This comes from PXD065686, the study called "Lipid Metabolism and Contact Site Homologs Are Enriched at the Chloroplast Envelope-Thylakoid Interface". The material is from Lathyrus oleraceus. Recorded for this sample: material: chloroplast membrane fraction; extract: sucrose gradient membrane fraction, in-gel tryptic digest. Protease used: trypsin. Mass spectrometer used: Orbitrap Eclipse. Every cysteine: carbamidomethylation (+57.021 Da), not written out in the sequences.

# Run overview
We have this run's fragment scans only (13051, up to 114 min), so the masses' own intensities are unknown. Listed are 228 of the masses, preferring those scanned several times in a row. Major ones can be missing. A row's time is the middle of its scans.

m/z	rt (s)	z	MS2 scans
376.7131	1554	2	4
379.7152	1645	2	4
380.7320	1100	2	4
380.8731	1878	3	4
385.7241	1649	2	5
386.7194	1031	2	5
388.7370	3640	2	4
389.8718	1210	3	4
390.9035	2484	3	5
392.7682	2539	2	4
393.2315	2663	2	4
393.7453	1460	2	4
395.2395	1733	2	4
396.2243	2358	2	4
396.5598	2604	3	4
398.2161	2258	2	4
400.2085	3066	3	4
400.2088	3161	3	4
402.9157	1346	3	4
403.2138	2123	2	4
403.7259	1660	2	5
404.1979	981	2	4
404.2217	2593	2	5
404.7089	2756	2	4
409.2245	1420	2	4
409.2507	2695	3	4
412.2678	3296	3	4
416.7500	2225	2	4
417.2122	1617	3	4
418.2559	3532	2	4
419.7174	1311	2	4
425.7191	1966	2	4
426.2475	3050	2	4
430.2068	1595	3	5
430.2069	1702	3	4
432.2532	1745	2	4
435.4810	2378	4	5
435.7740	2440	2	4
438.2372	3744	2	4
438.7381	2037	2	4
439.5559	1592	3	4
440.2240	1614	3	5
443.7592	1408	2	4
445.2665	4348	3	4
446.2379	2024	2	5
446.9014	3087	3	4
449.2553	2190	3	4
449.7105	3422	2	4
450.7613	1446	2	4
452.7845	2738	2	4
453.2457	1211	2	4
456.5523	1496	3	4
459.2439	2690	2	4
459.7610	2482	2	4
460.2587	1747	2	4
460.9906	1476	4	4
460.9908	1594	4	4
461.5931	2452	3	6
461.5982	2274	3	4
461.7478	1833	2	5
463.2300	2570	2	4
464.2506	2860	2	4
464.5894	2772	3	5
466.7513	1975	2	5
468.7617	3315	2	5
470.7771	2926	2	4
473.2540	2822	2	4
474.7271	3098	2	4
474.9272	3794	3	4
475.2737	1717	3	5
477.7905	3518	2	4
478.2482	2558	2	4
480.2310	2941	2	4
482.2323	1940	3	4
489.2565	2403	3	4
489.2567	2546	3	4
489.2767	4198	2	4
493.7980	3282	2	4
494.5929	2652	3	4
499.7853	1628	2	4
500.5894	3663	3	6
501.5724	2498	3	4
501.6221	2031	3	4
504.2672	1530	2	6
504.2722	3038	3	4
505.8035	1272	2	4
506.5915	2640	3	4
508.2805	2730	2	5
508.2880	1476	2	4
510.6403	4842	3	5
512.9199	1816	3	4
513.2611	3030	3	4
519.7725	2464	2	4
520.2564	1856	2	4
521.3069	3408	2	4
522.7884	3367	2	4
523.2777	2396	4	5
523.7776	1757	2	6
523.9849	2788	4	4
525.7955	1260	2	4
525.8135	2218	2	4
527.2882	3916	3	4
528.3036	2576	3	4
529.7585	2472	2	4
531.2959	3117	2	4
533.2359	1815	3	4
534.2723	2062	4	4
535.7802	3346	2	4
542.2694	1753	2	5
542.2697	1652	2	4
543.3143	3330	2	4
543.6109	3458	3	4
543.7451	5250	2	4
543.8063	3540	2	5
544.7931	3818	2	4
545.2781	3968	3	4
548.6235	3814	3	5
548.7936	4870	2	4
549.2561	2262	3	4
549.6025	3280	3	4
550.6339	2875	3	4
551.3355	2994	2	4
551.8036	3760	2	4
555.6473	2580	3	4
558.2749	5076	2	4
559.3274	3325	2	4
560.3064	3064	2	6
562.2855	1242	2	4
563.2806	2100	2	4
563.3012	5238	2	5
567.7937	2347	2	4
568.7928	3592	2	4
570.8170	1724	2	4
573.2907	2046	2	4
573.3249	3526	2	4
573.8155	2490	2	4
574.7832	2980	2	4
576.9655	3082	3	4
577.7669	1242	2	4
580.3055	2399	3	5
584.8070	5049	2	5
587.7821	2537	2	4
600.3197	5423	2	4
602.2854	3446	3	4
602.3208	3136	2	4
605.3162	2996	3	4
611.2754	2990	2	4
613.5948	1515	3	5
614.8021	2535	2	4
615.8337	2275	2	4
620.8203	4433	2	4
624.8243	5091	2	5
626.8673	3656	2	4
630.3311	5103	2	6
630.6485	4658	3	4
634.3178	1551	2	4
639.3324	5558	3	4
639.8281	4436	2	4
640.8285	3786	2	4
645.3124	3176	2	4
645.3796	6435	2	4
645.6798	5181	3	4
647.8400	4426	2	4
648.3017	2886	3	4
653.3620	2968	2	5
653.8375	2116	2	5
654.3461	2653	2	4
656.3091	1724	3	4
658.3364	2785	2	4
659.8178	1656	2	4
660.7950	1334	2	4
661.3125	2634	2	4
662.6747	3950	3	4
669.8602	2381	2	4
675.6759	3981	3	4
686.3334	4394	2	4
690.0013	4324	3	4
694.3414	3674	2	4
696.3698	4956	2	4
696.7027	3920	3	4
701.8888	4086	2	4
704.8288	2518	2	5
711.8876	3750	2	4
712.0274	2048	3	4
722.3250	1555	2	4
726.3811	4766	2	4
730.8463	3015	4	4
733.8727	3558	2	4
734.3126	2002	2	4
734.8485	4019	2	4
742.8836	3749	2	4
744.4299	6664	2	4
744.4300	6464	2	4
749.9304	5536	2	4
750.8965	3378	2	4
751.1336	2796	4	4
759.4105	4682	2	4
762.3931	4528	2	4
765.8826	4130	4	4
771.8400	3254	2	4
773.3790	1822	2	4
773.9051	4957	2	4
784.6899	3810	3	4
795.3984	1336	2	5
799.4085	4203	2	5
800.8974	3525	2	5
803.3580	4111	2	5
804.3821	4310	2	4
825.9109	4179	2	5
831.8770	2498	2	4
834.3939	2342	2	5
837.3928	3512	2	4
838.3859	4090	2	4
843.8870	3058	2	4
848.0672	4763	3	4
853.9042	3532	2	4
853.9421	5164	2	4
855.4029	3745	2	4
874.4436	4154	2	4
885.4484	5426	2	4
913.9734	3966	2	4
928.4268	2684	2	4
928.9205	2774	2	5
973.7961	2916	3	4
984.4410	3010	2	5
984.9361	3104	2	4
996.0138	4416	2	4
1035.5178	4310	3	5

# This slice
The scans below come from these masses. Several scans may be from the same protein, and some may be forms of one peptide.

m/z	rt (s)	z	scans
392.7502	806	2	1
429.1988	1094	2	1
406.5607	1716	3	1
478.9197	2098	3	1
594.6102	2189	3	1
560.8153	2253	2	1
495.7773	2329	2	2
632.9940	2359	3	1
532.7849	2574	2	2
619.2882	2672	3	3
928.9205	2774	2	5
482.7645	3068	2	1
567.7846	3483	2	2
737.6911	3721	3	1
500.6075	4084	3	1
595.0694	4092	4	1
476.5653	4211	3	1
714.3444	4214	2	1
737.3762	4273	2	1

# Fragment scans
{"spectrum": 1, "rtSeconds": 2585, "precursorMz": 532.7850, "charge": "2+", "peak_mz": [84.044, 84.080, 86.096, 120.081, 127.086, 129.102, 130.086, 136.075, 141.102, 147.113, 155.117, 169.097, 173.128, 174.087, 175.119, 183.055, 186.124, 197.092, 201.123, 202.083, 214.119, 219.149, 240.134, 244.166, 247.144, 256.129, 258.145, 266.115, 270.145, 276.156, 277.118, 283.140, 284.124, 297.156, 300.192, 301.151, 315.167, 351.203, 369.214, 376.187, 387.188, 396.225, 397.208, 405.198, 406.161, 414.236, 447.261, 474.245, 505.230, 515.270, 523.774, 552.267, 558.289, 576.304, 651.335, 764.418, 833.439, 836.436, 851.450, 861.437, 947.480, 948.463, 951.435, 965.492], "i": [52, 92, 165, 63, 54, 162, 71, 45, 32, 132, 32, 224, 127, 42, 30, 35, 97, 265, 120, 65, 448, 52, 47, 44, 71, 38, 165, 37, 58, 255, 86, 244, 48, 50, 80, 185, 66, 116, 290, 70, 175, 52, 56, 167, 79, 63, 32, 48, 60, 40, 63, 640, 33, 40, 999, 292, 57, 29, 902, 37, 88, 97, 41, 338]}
Leading candidate: VNSIVFEEK, almost certain
From: K(+) efflux antiporter 2 (KIW84_045189, A0A9D4XHX9)
Fragment annotation: y5 (651.335); y7 (851.450); y4 (552.267); b2 (214.119); y8 (965.492); y6 (764.418); b2-17 (197.092); y2 (276.156); b3-18 (283.140); b3 (301.151); y3-18 (387.188); y3 (405.198); imm. L/I (86.096); y2-18 (258.145); y1-18 (129.102); y1 (147.113); SI-28 internal (173.128); SI internal (201.123); y8-17 (948.463); a2 (186.124); imm. K-17 (84.080); y8-18 (947.480); FE internal (277.118); SIV internal (300.192); FEE internal (406.161); y1-17 (130.086); VF internal (247.144); VFE internal (376.187); NSI internal (315.167); NS internal (202.083); prec-18^2+ (523.774); b4 (414.236); imm. F (120.081); VFEE internal (505.230); y7-18 (833.439); b4-17 (397.208); VF-28 internal (219.149); b4-18 (396.225); imm. E-18 (84.044); NSI-18 internal (297.156); y8-18^2+ (474.245); b3-17 (284.124); NS-28 internal (174.087); SIVF internal (447.261)

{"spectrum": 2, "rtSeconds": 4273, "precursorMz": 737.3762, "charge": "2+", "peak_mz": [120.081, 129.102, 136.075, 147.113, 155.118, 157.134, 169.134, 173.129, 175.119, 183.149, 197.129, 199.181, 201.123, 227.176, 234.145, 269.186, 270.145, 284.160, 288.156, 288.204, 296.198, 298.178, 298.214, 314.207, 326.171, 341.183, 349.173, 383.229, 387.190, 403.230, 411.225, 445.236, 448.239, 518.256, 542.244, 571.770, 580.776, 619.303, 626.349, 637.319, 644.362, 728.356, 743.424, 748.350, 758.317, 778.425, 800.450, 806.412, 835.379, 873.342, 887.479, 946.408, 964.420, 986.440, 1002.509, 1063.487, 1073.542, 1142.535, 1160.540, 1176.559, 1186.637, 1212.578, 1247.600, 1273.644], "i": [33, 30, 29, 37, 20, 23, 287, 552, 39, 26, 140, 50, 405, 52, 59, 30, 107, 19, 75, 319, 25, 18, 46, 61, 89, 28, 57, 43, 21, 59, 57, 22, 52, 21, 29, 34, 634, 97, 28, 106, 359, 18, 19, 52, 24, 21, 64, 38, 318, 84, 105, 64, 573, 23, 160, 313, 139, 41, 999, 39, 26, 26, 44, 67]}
Leading candidate: SLLPVESETDDLR, almost certain
From: K(+) efflux antiporter 2 (KIW84_045189, A0A9D4XHX9)
Fragment annotation: y10 (1160.540); y10^2+ (580.776); y8 (964.420); a2 (173.129); b2 (201.123); y2 (288.204); y7 (835.379); y9 (1063.487); PV-28 internal (169.134); PV internal (197.129); y11^2+ (637.319); y5 (619.303); PVE internal (326.171); y8-18 (946.408); b3 (314.207); y3 (403.230); LL internal (227.176); y6 (748.350); LL-28 internal (199.181); y10-18 (1142.535); y1 (175.119); y10-18^2+ (571.770); PVESE internal (542.244); b3-18 (296.198); y4 (518.256)

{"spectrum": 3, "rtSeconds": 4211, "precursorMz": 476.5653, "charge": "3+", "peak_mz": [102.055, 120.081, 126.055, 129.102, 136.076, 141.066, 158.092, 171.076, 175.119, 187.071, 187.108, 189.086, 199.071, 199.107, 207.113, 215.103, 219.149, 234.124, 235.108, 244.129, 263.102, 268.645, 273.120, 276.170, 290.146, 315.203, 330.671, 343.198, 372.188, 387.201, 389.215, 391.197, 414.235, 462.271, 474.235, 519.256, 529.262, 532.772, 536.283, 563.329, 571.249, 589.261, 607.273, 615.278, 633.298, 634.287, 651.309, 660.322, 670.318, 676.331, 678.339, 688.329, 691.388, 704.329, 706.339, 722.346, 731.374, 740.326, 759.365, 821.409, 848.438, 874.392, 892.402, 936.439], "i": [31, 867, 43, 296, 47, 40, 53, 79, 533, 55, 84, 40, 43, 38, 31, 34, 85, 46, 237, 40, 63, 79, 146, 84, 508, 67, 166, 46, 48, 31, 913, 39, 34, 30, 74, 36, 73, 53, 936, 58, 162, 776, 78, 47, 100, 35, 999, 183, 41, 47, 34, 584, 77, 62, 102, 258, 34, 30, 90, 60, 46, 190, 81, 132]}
Leading candidate: ESFKDVADFVDR, almost certain
From: Probable sodium/metabolite cotransporter BASS4, chloroplastic (KIW84_062931, A0A9D4W844)
Fragment annotation: y5 (651.309); y4 (536.283); y3 (389.215); imm. F (120.081); b5-18 (589.261); b6-18 (688.329); y1 (175.119); y2 (290.146); y6 (722.346); SF internal (235.108); b8-18 (874.392); y2-17 (273.120); y8 (936.439); b6 (706.339); y5-18 (633.298); b7-18 (759.365); FK internal (276.170); DV-28 internal (187.108); b8 (892.402); y4^2+ (268.645); b5 (607.273); b4-18 (474.235); DF internal (263.102); y6-18 (704.329); y7 (821.409); AD internal (187.071); y1-17 (158.092); y9^2+ (532.772); y3-17 (372.188); KDV internal (343.198); b2-18 (199.071); a2 (189.086); KD internal (244.129); FKD internal (391.197); y4-17 (519.256); y5-17 (634.287); DV internal (215.103); KDVA internal (414.235); SF-28 internal (207.113); a1 (102.055)

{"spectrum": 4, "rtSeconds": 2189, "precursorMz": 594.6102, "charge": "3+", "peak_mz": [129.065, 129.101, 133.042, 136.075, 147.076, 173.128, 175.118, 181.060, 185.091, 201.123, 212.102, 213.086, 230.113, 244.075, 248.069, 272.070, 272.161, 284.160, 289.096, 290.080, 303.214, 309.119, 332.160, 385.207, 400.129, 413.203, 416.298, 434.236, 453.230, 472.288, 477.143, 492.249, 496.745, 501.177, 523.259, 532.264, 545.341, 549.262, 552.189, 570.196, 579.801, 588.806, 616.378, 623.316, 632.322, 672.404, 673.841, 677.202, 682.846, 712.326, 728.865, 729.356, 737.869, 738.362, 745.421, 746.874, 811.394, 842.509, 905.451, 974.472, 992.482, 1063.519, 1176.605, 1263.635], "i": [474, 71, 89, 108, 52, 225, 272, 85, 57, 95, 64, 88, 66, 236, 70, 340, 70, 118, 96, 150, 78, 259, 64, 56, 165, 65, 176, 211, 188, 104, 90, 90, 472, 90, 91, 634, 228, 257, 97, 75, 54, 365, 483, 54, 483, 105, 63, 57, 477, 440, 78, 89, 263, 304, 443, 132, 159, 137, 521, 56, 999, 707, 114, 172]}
Leading candidate: ECQTSLASCEAELKR, almost certain
From: K(+) efflux antiporter 2 (KIW84_045189, A0A9D4XHX9)
Fragment annotation: y8 (992.482); y9 (1063.519); y9^2+ (532.264); y7 (905.451); y5 (616.378); y11^2+ (632.322); y12^2+ (682.846); y8^2+ (496.745); y6 (745.421); y10^2+ (588.806); b2-18 (272.070); y13-17^2+ (738.362); y1 (175.118); y13-18^2+ (737.869); y4 (545.341); SL-28 internal (173.128); y7^2+ (453.230); y3 (416.298); y11 (1263.635); b3-18 (400.129); b2 (290.080); y13^2+ (746.874); y10 (1176.605); CQ internal (289.096); SL internal (201.123); y9-18^2+ (523.259); b4-18 (501.177); imm. C(cam) (133.042); y2 (303.214); SC internal (248.069); SLA internal (272.161); QT internal (230.113); QT-18 internal (212.102); y12-18^2+ (673.841); y8-18 (974.472); y10-18^2+ (579.801); y11-18^2+ (623.316)

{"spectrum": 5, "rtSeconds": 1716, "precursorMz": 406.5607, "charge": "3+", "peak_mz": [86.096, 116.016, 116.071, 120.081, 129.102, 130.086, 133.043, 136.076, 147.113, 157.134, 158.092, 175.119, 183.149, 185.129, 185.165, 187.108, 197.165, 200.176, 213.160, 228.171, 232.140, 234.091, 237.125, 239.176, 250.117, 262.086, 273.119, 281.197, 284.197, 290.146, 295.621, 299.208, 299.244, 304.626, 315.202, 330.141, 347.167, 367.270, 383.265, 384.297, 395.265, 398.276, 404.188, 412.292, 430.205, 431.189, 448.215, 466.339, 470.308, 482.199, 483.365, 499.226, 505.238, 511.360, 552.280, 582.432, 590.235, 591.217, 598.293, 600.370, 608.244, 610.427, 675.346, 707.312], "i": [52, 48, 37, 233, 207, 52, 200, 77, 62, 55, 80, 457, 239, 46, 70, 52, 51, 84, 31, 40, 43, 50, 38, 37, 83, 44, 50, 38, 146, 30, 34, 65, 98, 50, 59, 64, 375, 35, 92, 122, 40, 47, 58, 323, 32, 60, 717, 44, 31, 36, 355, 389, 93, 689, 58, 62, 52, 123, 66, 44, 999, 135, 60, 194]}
Leading candidate: KVALVVCTGDR, almost certain
From: ATP synthase gamma chain, chloroplastic (ATPC, P28552)
Fragment annotation: y5 (608.244); y4 (448.215); b5 (511.360); y1 (175.119); y3 (347.167); a5 (483.365); b4 (412.292); imm. C(cam) (133.043); y6 (707.312); VAL internal (284.197); b6 (610.427); y5-17 (591.217); a4 (384.297); VALV internal (383.265); a2 (200.176); y1-17 (158.092); LV-28 internal (185.165); b3 (299.208); y3-17 (330.141); a6 (582.432); y4-17 (431.189); AL-28 internal (157.134); y5-18 (590.235); imm. L/I (86.096); CT-28 internal (234.091); y5^2+ (304.626); y2-17 (273.119); AL internal (185.129); CT internal (262.086); b4-17 (395.265); b2 (228.171); b3-18 (281.197); y5-18^2+ (295.621); y4-18 (430.205); LV internal (213.160); y2 (290.146)

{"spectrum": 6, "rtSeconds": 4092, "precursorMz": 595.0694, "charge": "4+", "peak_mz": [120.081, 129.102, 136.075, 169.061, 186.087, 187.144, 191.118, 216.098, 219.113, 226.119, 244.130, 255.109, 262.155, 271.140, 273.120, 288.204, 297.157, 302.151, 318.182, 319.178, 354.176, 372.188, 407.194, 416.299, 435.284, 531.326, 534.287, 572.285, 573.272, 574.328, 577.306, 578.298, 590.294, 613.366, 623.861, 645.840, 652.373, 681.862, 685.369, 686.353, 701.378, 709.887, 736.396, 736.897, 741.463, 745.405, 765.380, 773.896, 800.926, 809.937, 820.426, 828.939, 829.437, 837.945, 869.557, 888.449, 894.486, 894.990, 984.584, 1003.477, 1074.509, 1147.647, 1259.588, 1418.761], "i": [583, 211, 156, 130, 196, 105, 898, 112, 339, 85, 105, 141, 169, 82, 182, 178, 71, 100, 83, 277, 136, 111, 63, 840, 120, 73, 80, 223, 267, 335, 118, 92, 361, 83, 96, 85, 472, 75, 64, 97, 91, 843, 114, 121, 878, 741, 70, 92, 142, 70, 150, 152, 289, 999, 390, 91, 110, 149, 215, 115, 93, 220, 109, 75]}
Leading candidate: unknown

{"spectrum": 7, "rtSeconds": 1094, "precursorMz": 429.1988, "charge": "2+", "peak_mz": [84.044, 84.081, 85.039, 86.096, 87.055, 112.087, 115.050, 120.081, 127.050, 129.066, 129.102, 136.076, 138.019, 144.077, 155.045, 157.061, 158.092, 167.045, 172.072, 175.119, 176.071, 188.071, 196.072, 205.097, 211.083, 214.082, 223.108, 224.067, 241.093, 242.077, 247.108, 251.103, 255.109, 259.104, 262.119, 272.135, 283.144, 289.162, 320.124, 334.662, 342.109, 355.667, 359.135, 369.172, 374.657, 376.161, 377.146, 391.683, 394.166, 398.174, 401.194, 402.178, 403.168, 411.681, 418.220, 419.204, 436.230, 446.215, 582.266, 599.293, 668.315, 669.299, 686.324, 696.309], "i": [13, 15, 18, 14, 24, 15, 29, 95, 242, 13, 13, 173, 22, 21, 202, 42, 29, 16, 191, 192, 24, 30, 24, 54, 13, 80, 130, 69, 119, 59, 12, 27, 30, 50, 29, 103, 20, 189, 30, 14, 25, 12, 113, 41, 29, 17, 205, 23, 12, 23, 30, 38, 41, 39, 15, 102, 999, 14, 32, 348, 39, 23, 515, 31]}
Leading candidate: GNSYFNR, almost certain
From: ATP synthase gamma chain, chloroplastic (ATPC, P28552)
Fragment annotation: y3 (436.230); y5 (686.324); y4 (599.293); b2-17 (155.045); y1 (175.119); b2 (172.072); y2 (289.162); imm. Y (136.076); SY-28 internal (223.108); b3-18 (241.093); y2-17 (272.135); y3-17 (419.204); imm. F (120.081); b3-17 (242.077); b3 (259.104); y5-18 (668.315); y4-17 (582.266); y1-17 (158.092); FN internal (262.119); SY internal (251.103); imm. N (87.055); SYF internal (398.174); y5-17 (669.299); y6-18^2+ (391.683); a2 (144.077); y3-18 (418.220); imm. R-17 (112.087); y5-18^2+ (334.662)

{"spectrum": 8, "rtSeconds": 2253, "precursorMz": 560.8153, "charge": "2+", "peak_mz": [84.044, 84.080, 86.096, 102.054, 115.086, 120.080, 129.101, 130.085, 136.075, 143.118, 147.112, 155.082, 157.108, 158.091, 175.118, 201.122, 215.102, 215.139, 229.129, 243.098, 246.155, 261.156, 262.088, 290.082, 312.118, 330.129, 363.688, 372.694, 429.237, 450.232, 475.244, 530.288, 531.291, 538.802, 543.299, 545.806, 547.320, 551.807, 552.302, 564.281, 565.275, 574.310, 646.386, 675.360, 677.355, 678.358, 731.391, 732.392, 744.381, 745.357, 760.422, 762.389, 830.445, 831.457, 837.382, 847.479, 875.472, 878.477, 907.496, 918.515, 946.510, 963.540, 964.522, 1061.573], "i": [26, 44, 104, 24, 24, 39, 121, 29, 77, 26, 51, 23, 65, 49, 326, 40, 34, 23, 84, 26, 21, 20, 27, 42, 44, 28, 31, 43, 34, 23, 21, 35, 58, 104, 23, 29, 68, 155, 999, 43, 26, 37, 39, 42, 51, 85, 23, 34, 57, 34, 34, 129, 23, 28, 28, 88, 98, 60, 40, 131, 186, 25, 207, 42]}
Leading candidate: RGFNVTSIAR, almost certain
From: Divinyl chlorophyllide a 8-vinyl-reductase, chloroplastic (KIW84_015046, A0A9D5H074)
Fragment annotation: prec-17^2+ (552.302); y1 (175.118); y9 (964.522); b9 (946.510); prec-18^2+ (551.807); a9 (918.515); b7 (762.389); imm. L/I (86.096); b8 (875.472); a8 (847.479); y2-17 (229.129); y5 (547.320); y1-18 (157.108); b7-18 (744.381); y1-17 (158.091); b7-18^2+ (372.694); b6 (675.360); y8 (907.496); VT internal (201.122); imm. F (120.080); y6 (646.386); b5 (574.310); y5-17 (530.288); y7 (760.422); b8-18^2+ (429.237); b7-17 (745.357); y2 (246.155); b4 (475.244)

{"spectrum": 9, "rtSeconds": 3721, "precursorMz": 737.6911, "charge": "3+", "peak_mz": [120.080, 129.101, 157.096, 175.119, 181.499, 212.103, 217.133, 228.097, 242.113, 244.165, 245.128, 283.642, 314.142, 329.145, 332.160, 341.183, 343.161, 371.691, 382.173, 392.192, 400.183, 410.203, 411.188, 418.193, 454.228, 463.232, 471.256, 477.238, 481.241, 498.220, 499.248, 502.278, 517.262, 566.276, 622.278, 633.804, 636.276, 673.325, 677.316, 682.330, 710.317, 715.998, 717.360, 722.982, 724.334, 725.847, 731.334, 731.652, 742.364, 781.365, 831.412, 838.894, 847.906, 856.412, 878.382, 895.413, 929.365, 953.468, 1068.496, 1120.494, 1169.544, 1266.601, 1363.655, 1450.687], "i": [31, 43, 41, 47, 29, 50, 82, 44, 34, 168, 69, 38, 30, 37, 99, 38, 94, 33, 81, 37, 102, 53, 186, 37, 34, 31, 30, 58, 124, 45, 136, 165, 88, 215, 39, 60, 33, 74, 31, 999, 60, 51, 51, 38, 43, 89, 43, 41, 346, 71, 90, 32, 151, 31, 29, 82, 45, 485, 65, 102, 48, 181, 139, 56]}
Leading candidate: ASSATVPFSPPTDPNPQSGEPK, almost certain
From: Clp R domain-containing protein (KIW84_013161, A0A9D5BJT6)
Fragment annotation: y13^2+ (682.330); y9 (953.468); y7 (742.364); PPTD internal (411.188); y12 (1266.601); y2 (244.165); y16^2+ (847.906); y13 (1363.655); b6-18 (499.248); b5-18 (400.183); PFS internal (332.160); y14^2+ (725.847); b6 (517.262); PF-28 internal (217.133); y13-18^2+ (673.325); PF internal (245.128); y10 (1068.496); y12^2+ (633.804); y9^2+ (477.238); y14 (1450.687); PN internal (212.103); y11 (1169.544); b3-18 (228.097); y1-18 (129.101); b5 (418.193); y7^2+ (371.691); y16-18^2+ (838.894); y8 (856.412); imm. F (120.080)

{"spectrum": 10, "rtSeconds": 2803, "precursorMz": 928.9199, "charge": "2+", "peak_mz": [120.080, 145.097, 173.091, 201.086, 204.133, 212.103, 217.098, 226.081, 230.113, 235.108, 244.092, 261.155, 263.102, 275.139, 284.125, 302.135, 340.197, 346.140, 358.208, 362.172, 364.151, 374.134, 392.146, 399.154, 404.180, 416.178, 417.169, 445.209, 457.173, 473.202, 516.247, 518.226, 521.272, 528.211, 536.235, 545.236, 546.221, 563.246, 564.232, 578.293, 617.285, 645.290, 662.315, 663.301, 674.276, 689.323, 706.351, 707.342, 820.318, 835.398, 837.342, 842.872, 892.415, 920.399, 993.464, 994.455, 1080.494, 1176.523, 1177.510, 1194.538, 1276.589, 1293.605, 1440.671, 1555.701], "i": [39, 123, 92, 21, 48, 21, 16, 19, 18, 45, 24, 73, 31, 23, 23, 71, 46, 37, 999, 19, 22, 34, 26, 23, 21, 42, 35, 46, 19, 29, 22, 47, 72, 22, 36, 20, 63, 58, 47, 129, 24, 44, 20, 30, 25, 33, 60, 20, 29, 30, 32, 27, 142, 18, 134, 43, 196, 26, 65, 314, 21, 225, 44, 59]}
Leading candidate: TAEN[+0.9840]FVNSTGEQGYPGGK, almost certain
From: Chlorophyll a-b binding protein, chloroplastic (KIW84_015744, A0A9D5BRN9)
Fragment annotation: y4 (358.208); y12 (1194.538); y13 (1293.605); y11 (1080.494); y9 (892.415); y10 (993.464); y6 (578.293); a2 (145.097); b2 (173.091); y3 (261.155); y5 (521.272); b3 (302.135); y12-17 (1177.510); b5-18 (546.221); y7 (706.351); y15 (1555.701); y2 (204.133); b5 (564.232); y4-18 (340.197); N[+0.9840]F-28 internal (235.108); y14 (1440.671); b6-18 (645.290); TGEQ internal (416.178); imm. F (120.080); a5 (536.235); EN[+0.9840]F-18 internal (374.134); y7-17 (689.323); N[+0.9840]F internal (263.102); b6 (663.301); y8 (835.398); y16^2+ (842.872); y12-18 (1176.523); EN[+0.9840]F internal (392.146); b3-18 (284.125); b4-18 (399.154); AE internal (201.086); y13-17 (1276.589); PGG internal (212.103); N[+0.9840]FV internal (362.172); prec-17^2+ (920.399)

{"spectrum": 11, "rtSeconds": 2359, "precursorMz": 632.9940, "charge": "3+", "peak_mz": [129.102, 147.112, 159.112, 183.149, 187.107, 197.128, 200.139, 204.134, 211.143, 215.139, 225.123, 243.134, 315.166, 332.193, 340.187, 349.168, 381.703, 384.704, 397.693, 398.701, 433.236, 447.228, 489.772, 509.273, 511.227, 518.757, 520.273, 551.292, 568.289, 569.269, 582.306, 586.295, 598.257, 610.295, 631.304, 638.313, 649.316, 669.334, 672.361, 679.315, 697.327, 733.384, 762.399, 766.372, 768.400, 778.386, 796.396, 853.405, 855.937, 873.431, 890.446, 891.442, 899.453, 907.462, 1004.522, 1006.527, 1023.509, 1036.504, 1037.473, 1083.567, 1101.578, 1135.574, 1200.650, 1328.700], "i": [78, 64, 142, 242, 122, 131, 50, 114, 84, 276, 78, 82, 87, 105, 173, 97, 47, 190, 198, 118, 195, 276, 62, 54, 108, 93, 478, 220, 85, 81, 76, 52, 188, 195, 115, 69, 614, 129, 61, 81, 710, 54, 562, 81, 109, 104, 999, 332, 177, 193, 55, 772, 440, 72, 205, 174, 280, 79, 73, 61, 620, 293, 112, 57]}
Leading candidate: VSGSTHQVPIEIESTQGK, almost certain
From: Small ribosomal subunit protein uS7c (rps7, Q6KGX3)
Fragment annotation: b8 (796.396); y8 (891.442); b7 (697.327); y10 (1101.578); y6 (649.316); y7 (762.399); y5 (520.273); y17^2+ (899.453); b11 (1135.574); b9^2+ (447.228); PI-28 internal (183.149); y10^2+ (551.292); y9 (1004.522); y4 (433.236); y8-18 (873.431); y16^2+ (855.937); b10 (1006.527); PIE internal (340.187); a2 (159.112); VP internal (197.128); a7 (669.334); b2 (187.107); b8^2+ (398.701); y6-18 (631.304); y2 (204.134); y11 (1200.650); a8 (768.400); y3 (332.193); b8-18 (778.386); b7^2+ (349.168); y3-17 (315.166); b11^2+ (568.289); PI internal (211.143); b7-18 (679.315); b6 (569.269); y1-18 (129.102); y1 (147.112); y10-18 (1083.567); y12 (1328.700); y17-18^2+ (890.446); y13^2+ (733.384); y7^2+ (381.703)
Further peaks fit a co-eluting peptide: EIGLSQEYAQK, 2+, precursor 633.32. Ions: b2 (243.134); y4 (509.273); y5 (638.313); y6 (766.372); y7 (853.405); y9 (1023.509)

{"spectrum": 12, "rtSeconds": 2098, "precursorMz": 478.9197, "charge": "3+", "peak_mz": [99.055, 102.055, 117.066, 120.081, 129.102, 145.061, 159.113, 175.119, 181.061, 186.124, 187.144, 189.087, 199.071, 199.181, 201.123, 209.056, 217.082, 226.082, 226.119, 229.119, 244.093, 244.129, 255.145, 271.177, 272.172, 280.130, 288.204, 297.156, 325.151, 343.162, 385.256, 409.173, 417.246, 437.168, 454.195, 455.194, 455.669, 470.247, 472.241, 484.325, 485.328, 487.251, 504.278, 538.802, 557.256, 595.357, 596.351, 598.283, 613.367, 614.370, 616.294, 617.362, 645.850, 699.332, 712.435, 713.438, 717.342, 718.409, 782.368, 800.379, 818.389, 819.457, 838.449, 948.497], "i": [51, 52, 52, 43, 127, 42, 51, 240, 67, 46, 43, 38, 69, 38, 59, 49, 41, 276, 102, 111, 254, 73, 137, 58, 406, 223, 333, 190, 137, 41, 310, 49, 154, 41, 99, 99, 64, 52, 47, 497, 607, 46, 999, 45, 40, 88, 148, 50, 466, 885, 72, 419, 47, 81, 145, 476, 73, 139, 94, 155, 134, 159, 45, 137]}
Leading candidate: GSVDKETTLSELR, almost certain
From: Divinyl chlorophyllide a 8-vinyl-reductase, chloroplastic (KIW84_015046, A0A9D5H074)
Fragment annotation: y4 (504.278); y5 (617.362); y2 (288.204); y1 (175.119); y7 (819.457); b8-18 (800.379); y3 (417.246); y6 (718.409); y8 (948.497); b8 (818.389); b3-18 (226.119); b7-18 (699.332); b3 (244.129); b7 (717.342); b6 (616.294); y2-17 (271.177); a2 (117.066); imm. E (102.055); b6-18 (598.283); y11^2+ (645.850); VDKE internal (472.241); b5 (487.251); y9^2+ (538.802); b2 (145.061)
Further peaks fit a co-eluting peptide: ENVEVIPR, 2+, precursor 478.26. Ions: b2 (244.093); y2 (272.172); b3 (343.162); y3 (385.256); y4 (484.325); y5 (613.367); y6 (712.435)

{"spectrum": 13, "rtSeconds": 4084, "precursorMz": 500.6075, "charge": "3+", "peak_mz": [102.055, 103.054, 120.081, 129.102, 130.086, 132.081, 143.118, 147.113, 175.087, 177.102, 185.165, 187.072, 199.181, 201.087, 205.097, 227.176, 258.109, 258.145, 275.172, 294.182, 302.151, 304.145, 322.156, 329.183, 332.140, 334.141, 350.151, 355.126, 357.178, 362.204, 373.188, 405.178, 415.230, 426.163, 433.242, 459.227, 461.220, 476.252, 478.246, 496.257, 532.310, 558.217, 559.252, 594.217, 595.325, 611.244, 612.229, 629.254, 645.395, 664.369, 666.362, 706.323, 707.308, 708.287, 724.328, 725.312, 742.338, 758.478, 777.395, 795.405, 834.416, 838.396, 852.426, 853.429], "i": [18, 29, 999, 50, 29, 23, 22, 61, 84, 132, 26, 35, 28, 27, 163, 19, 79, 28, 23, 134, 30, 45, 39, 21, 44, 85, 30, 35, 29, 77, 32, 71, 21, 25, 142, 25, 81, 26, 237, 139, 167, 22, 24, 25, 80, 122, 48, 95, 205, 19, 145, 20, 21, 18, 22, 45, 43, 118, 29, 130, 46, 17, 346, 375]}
Leading candidate: EENANALILVASQK, almost certain
From: Probable sodium/metabolite cotransporter BASS4, chloroplastic (KIW84_062931, A0A9D4W844)
Fragment annotation: y6 (645.395); y5 (532.310); y4 (433.242); b6-18 (611.244); y7 (758.478); b6 (629.254); y3 (362.204); y1 (147.113); y1-18 (129.102); b6-17 (612.229); b7-17 (725.312); b7 (742.338); b3-18 (355.126); y1-17 (130.086); y2-17 (258.145); b4-18 (426.163); y2 (275.172); b7-18 (724.328); b5 (558.217); y4-18 (415.230); a1 (102.055); b8-17 (838.396)

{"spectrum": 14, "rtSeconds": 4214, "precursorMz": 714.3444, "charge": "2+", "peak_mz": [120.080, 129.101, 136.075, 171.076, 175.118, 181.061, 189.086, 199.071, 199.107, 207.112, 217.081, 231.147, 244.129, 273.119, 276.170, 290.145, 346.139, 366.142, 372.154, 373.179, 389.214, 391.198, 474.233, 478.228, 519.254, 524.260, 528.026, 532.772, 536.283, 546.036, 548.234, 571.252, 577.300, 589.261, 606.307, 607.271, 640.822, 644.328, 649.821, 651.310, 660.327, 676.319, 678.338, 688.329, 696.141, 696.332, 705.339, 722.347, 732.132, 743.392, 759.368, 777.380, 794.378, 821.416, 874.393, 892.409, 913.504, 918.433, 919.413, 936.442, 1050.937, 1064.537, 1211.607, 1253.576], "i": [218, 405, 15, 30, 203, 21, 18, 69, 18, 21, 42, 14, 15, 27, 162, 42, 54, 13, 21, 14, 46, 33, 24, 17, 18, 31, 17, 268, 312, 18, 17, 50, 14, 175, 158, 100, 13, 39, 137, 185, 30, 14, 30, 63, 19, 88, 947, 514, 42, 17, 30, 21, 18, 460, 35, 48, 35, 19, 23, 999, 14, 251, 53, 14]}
The same neutral mass as scan 3, at another charge and at about the same time. The peaks in common include that scan's y2, y3, y4, y5, y6, y7, y8 and y9^2+.
Leading candidate: ESFKDVADFVDR, almost certain
From: Probable sodium/metabolite cotransporter BASS4, chloroplastic (KIW84_062931, A0A9D4W844)
Fragment annotation: y8 (936.442); prec-18^2+ (705.339); y6 (722.347); y7 (821.416); y4 (536.283); y9^2+ (532.772); y9 (1064.537); imm. F (120.080); y1 (175.118); y5 (651.310); b5-18 (589.261); FK internal (276.170); y10^2+ (606.307); y11^2+ (649.821); b5 (607.271); b2-18 (199.071); b6-18 (688.329); b3-18 (346.139); y10 (1211.607); b8 (892.409); y3 (389.214); b2 (217.081); y2 (290.145); b8-18 (874.393); FKD internal (391.198); y9-17^2+ (524.260); b7-18 (759.368); y2-17 (273.119); b4-18 (474.233); y8-17 (919.413); b7 (777.380); y8-18 (918.433); a2 (189.086); y4-17 (519.254); SFKD internal (478.228); KD internal (244.129); b11 (1253.576); y11-18^2+ (640.822)

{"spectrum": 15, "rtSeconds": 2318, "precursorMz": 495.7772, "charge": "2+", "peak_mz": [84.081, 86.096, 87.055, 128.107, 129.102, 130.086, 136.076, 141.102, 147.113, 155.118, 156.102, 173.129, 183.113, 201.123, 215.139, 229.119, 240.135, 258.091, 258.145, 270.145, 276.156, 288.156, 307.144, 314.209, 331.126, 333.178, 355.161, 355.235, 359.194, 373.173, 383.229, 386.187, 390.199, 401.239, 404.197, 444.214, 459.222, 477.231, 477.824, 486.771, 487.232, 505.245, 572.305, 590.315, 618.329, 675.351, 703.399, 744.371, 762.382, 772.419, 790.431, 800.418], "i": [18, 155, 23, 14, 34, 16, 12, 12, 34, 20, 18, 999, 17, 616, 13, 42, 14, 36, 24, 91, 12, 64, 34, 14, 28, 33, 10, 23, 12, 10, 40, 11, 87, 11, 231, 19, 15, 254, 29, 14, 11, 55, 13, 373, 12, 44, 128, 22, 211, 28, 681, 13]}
Leading candidate: SLSIISGGEK, almost certain
From: Probable sodium/metabolite cotransporter BASS4, chloroplastic (KIW84_062931, A0A9D4W844)
Fragment annotation: a2 (173.129); y8 (790.431); b2 (201.123); y6 (590.315); y5 (477.231); imm. L/I (86.096); y7 (703.399); b3-18 (270.145); y4 (390.199); b3 (288.156); b4-18 (383.229); y1-18 (129.102); y1 (147.113); y3 (333.178); SGGE internal (331.126); y8-18 (772.419); y2-18 (258.145); imm. K-17 (84.081); b2-18 (183.113); y1-17 (130.086); y5-18 (459.222); prec-18^2+ (486.771); LSI internal (314.209); y6-18 (572.305); y2 (276.156); b4 (401.239); y4-17 (373.173)

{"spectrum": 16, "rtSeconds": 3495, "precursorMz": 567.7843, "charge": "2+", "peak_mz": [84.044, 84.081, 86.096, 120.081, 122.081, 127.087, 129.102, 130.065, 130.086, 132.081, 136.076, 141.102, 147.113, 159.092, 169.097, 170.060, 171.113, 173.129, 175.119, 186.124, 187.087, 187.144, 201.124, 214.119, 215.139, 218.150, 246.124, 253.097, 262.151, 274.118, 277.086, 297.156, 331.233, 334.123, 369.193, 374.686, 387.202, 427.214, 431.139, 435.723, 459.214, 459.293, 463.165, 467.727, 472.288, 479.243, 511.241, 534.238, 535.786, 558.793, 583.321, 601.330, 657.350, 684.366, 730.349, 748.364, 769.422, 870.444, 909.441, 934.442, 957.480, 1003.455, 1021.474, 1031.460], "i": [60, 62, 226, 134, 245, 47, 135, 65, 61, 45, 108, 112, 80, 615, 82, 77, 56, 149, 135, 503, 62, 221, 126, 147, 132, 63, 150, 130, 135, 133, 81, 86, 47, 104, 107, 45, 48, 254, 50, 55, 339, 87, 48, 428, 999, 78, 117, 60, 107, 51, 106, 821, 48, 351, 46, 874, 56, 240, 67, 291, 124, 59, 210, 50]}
Leading candidate: LSWM[+15.9949]EPISR, almost certain
From: Probable sodium/metabolite cotransporter BASS4, chloroplastic (KIW84_062931, A0A9D4W844)
Fragment annotation: y4 (472.288); y6 (748.364); y5 (601.330); imm. W (159.092); y7^2+ (467.727); y6-64 (684.366); y7-17^2+ (459.214); y7 (934.442); y7-64 (870.444); imm. L/I (86.096); y8 (1021.474); SW-28 internal (246.124); a2 (173.129); y1 (175.119); y2 (262.151); SW internal (274.118); b2 (201.124); y8-64 (957.480); y8^2+ (511.241); prec-64^2+ (535.786); b3-18 (369.193); y5-18 (583.321); WM[+15.9949] internal (334.123); M[+15.9949]E internal (277.086); y8-64^2+ (479.243); b4 (534.238); imm. E-18 (84.044); WM[+15.9949]E internal (463.165); b3 (387.202); y6-18 (730.349); y6^2+ (374.686)

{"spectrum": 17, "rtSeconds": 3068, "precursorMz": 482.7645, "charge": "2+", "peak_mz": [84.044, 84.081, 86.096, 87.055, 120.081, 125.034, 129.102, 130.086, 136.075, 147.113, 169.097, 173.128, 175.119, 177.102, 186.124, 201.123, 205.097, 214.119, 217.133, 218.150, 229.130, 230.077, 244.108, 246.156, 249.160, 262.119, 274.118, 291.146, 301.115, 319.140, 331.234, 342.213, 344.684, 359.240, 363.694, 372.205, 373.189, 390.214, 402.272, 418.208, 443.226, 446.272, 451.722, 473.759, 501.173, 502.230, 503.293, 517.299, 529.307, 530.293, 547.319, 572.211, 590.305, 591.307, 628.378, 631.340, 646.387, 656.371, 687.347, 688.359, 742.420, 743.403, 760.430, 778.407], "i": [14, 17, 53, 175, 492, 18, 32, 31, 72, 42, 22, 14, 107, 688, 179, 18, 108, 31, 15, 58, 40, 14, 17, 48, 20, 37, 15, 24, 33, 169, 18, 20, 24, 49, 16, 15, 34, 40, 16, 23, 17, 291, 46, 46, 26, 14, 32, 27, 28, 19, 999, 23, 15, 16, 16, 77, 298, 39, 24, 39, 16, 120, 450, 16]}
Compared with scan 8, the neutral mass is about 156.10 Da lighter. Shared peaks include that scan's y1, y2, y5, y6 and y7. Moved by the same mass: scan 8's b4 to 319.140 (b3 here), b5 to 418.208 (b4 here).
Leading candidate: GFNVTSIAR, almost certain
From: Divinyl chlorophyllide a 8-vinyl-reductase, chloroplastic (KIW84_015046, A0A9D5H074)
Fragment annotation: y5 (547.319); a2 (177.102); imm. F (120.081); y7 (760.430); y6 (646.387); y4 (446.272); NV-28 internal (186.124); imm. N (87.055); b3 (319.140); y7-17 (743.403); b2 (205.097); y1 (175.119); imm. L/I (86.096); y3 (359.240); y2 (246.156); prec-18^2+ (473.759); y2-17 (229.130); a4 (390.214); FN internal (262.119); NV internal (214.119); y5-18 (529.307); a3 (291.146); b4 (418.208); y3-17 (342.213); y5-17 (530.293); VT internal (201.123); y6-18 (628.378); y7-18 (742.420); y7-17^2+ (372.205); b5-17 (502.230); VT-28 internal (173.128)

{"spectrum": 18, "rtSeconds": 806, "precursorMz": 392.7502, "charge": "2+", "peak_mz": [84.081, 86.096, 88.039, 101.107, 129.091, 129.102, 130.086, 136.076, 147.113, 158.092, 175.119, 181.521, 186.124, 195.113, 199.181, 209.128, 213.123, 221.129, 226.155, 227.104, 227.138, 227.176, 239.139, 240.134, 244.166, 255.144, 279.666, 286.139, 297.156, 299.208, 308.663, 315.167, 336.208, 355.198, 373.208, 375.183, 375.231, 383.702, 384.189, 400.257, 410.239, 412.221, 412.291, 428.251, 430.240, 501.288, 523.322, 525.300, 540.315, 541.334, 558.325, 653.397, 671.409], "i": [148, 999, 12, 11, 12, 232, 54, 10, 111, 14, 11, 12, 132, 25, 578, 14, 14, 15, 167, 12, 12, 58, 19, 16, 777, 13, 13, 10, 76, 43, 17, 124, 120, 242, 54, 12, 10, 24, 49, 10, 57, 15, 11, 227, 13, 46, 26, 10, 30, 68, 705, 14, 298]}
Leading candidate: LLGKEPK, almost certain
From: Divinyl chlorophyllide a 8-vinyl-reductase, chloroplastic (KIW84_015046, A0A9D5H074)
Fragment annotation: imm. L/I (86.096); y2 (244.166); y5 (558.325); a2 (199.181); y6 (671.409); y3-18 (355.198); y1-18 (129.102); LGKE internal (428.251); y2-18 (226.155); imm. K-17 (84.081); GK internal (186.124); GKE internal (315.167); y6^2+ (336.208); y1 (147.113); GKE-18 internal (297.156); b5 (541.334); b2 (227.176); y3 (373.208); y1-17 (130.086); LGK internal (299.208); y5-18 (540.315); b5-18 (523.322); GKEP internal (412.221); y6-18 (653.397); y5^2+ (279.666); y2-17 (227.138); EP internal (227.104); imm. K (101.107); b4 (412.291)

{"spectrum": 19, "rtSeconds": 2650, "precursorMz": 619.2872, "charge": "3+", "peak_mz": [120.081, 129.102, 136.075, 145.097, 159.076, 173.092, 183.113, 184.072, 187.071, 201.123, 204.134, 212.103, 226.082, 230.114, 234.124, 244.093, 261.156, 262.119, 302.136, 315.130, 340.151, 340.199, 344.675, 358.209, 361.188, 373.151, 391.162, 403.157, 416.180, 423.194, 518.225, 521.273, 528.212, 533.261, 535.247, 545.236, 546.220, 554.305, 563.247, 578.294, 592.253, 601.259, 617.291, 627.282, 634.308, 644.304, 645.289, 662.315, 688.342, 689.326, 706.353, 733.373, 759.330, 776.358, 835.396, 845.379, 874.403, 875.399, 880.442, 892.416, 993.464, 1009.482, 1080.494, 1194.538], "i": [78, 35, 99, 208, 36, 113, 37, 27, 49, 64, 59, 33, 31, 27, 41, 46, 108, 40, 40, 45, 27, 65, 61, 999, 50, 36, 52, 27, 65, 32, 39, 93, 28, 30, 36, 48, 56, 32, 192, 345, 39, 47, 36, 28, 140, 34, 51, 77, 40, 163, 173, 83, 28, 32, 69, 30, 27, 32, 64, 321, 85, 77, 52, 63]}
Compared with scan 10, this peptide measures about 0.99 Da lighter. Recurring here: scan 10's y5, y6, y7, y8, y9, y10, y11 and y12. Shifted by that mass: scan 10's b5 to 563.247, b6 to 662.315.
Leading candidate: TAENFVNSTGEQGYPGGK, almost certain
From: Chlorophyll a-b binding protein, chloroplastic (KIW84_015744, A0A9D5BRN9)
Fragment annotation: y4 (358.209); y6 (578.294); y9 (892.416); a2 (145.097); b5 (563.247); y7 (706.353); y7-17 (689.326); b2 (173.092); y3 (261.156); imm. Y (136.075); y5 (521.273); y10 (993.464); imm. F (120.081); b6 (662.315); y8 (835.396); b4 (416.180); y4-18 (340.199); y12 (1194.538); y2 (204.134); b5-17 (546.220); ENF internal (391.162); y11 (1080.494); b6-17 (645.289); NFV internal (361.188); GE internal (187.071); b5-18 (545.236); EN internal (244.093); AEN internal (315.130); NF-28 internal (234.124); b3 (302.136); NF internal (262.119); ENF-18 internal (373.151); TG internal (159.076); y1-18 (129.102); b6-18 (644.304); PGG internal (212.103); b7 (776.358); y9-17 (875.399); EN-18 internal (226.082); b8-18 (845.379); b7-17 (759.330); y9-18 (874.403)

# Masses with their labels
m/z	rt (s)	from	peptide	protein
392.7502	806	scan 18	LLGKEPK	Divinyl chlorophyllide a 8-vinyl-reductase, chloroplastic (A0A9D5H074)
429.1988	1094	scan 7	GNSYFNR	ATPC
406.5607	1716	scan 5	KVALVVCTGDR	ATPC
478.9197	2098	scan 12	GSVDKETTLSELR	Divinyl chlorophyllide a 8-vinyl-reductase, chloroplastic (A0A9D5H074)
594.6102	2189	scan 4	ECQTSLASCEAELKR	K(+) efflux antiporter 2 (A0A9D4XHX9)
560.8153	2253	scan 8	RGFNVTSIAR	Divinyl chlorophyllide a 8-vinyl-reductase, chloroplastic (A0A9D5H074)
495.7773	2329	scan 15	SLSIISGGEK	Probable sodium/metabolite cotransporter BASS4, chloroplastic (A0A9D4W844)
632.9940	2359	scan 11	VSGSTHQVPIEIESTQGK	rps7
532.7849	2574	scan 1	VNSIVFEEK	K(+) efflux antiporter 2 (A0A9D4XHX9)
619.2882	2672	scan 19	TAENFVNSTGEQGYPGGK	Chlorophyll a-b binding protein, chloroplastic (A0A9D5BRN9)
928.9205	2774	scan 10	TAEN[+0.9840]FVNSTGEQGYPGGK	Chlorophyll a-b binding protein, chloroplastic (A0A9D5BRN9)
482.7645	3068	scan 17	GFNVTSIAR	Divinyl chlorophyllide a 8-vinyl-reductase, chloroplastic (A0A9D5H074)
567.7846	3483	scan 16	LSWM[+15.9949]EPISR	Probable sodium/metabolite cotransporter BASS4, chloroplastic (A0A9D4W844)
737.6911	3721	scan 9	ASSATVPFSPPTDPNPQSGEPK	Clp R domain-containing protein (A0A9D5BJT6)
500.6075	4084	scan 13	EENANALILVASQK	Probable sodium/metabolite cotransporter BASS4, chloroplastic (A0A9D4W844)
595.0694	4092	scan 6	no label	-
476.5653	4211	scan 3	ESFKDVADFVDR	Probable sodium/metabolite cotransporter BASS4, chloroplastic (A0A9D4W844)
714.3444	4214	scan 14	ESFKDVADFVDR	Probable sodium/metabolite cotransporter BASS4, chloroplastic (A0A9D4W844)
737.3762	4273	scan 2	SLLPVESETDDLR	K(+) efflux antiporter 2 (A0A9D4XHX9)

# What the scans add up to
- Scans 1, 2 and 4: 3 peptides of K(+) efflux antiporter 2 (KIW84_045189, A0A9D4XHX9). These scans cover residues 142-150, 252-266 and 969-981 of its 1171 residues.
- Scans 3, 13, 14, 15 and 16: 4 peptides of Probable sodium/metabolite cotransporter BASS4, chloroplastic (KIW84_062931, A0A9D4W844). These scans cover residues 75-83, 262-273, 333-342 and 348-361 of its 414 residues.
- Scans 5 and 7: 2 peptides of ATP synthase gamma chain, chloroplastic (ATPC, P28552). These scans cover residues 127-137 and 174-180 of its 376 residues.
- Scans 8, 12, 17 and 18: 4 peptides of Divinyl chlorophyllide a 8-vinyl-reductase, chloroplastic (KIW84_015046, A0A9D5H074). These scans cover residues 155-164, 171-183 and 370-376 of its 477 residues.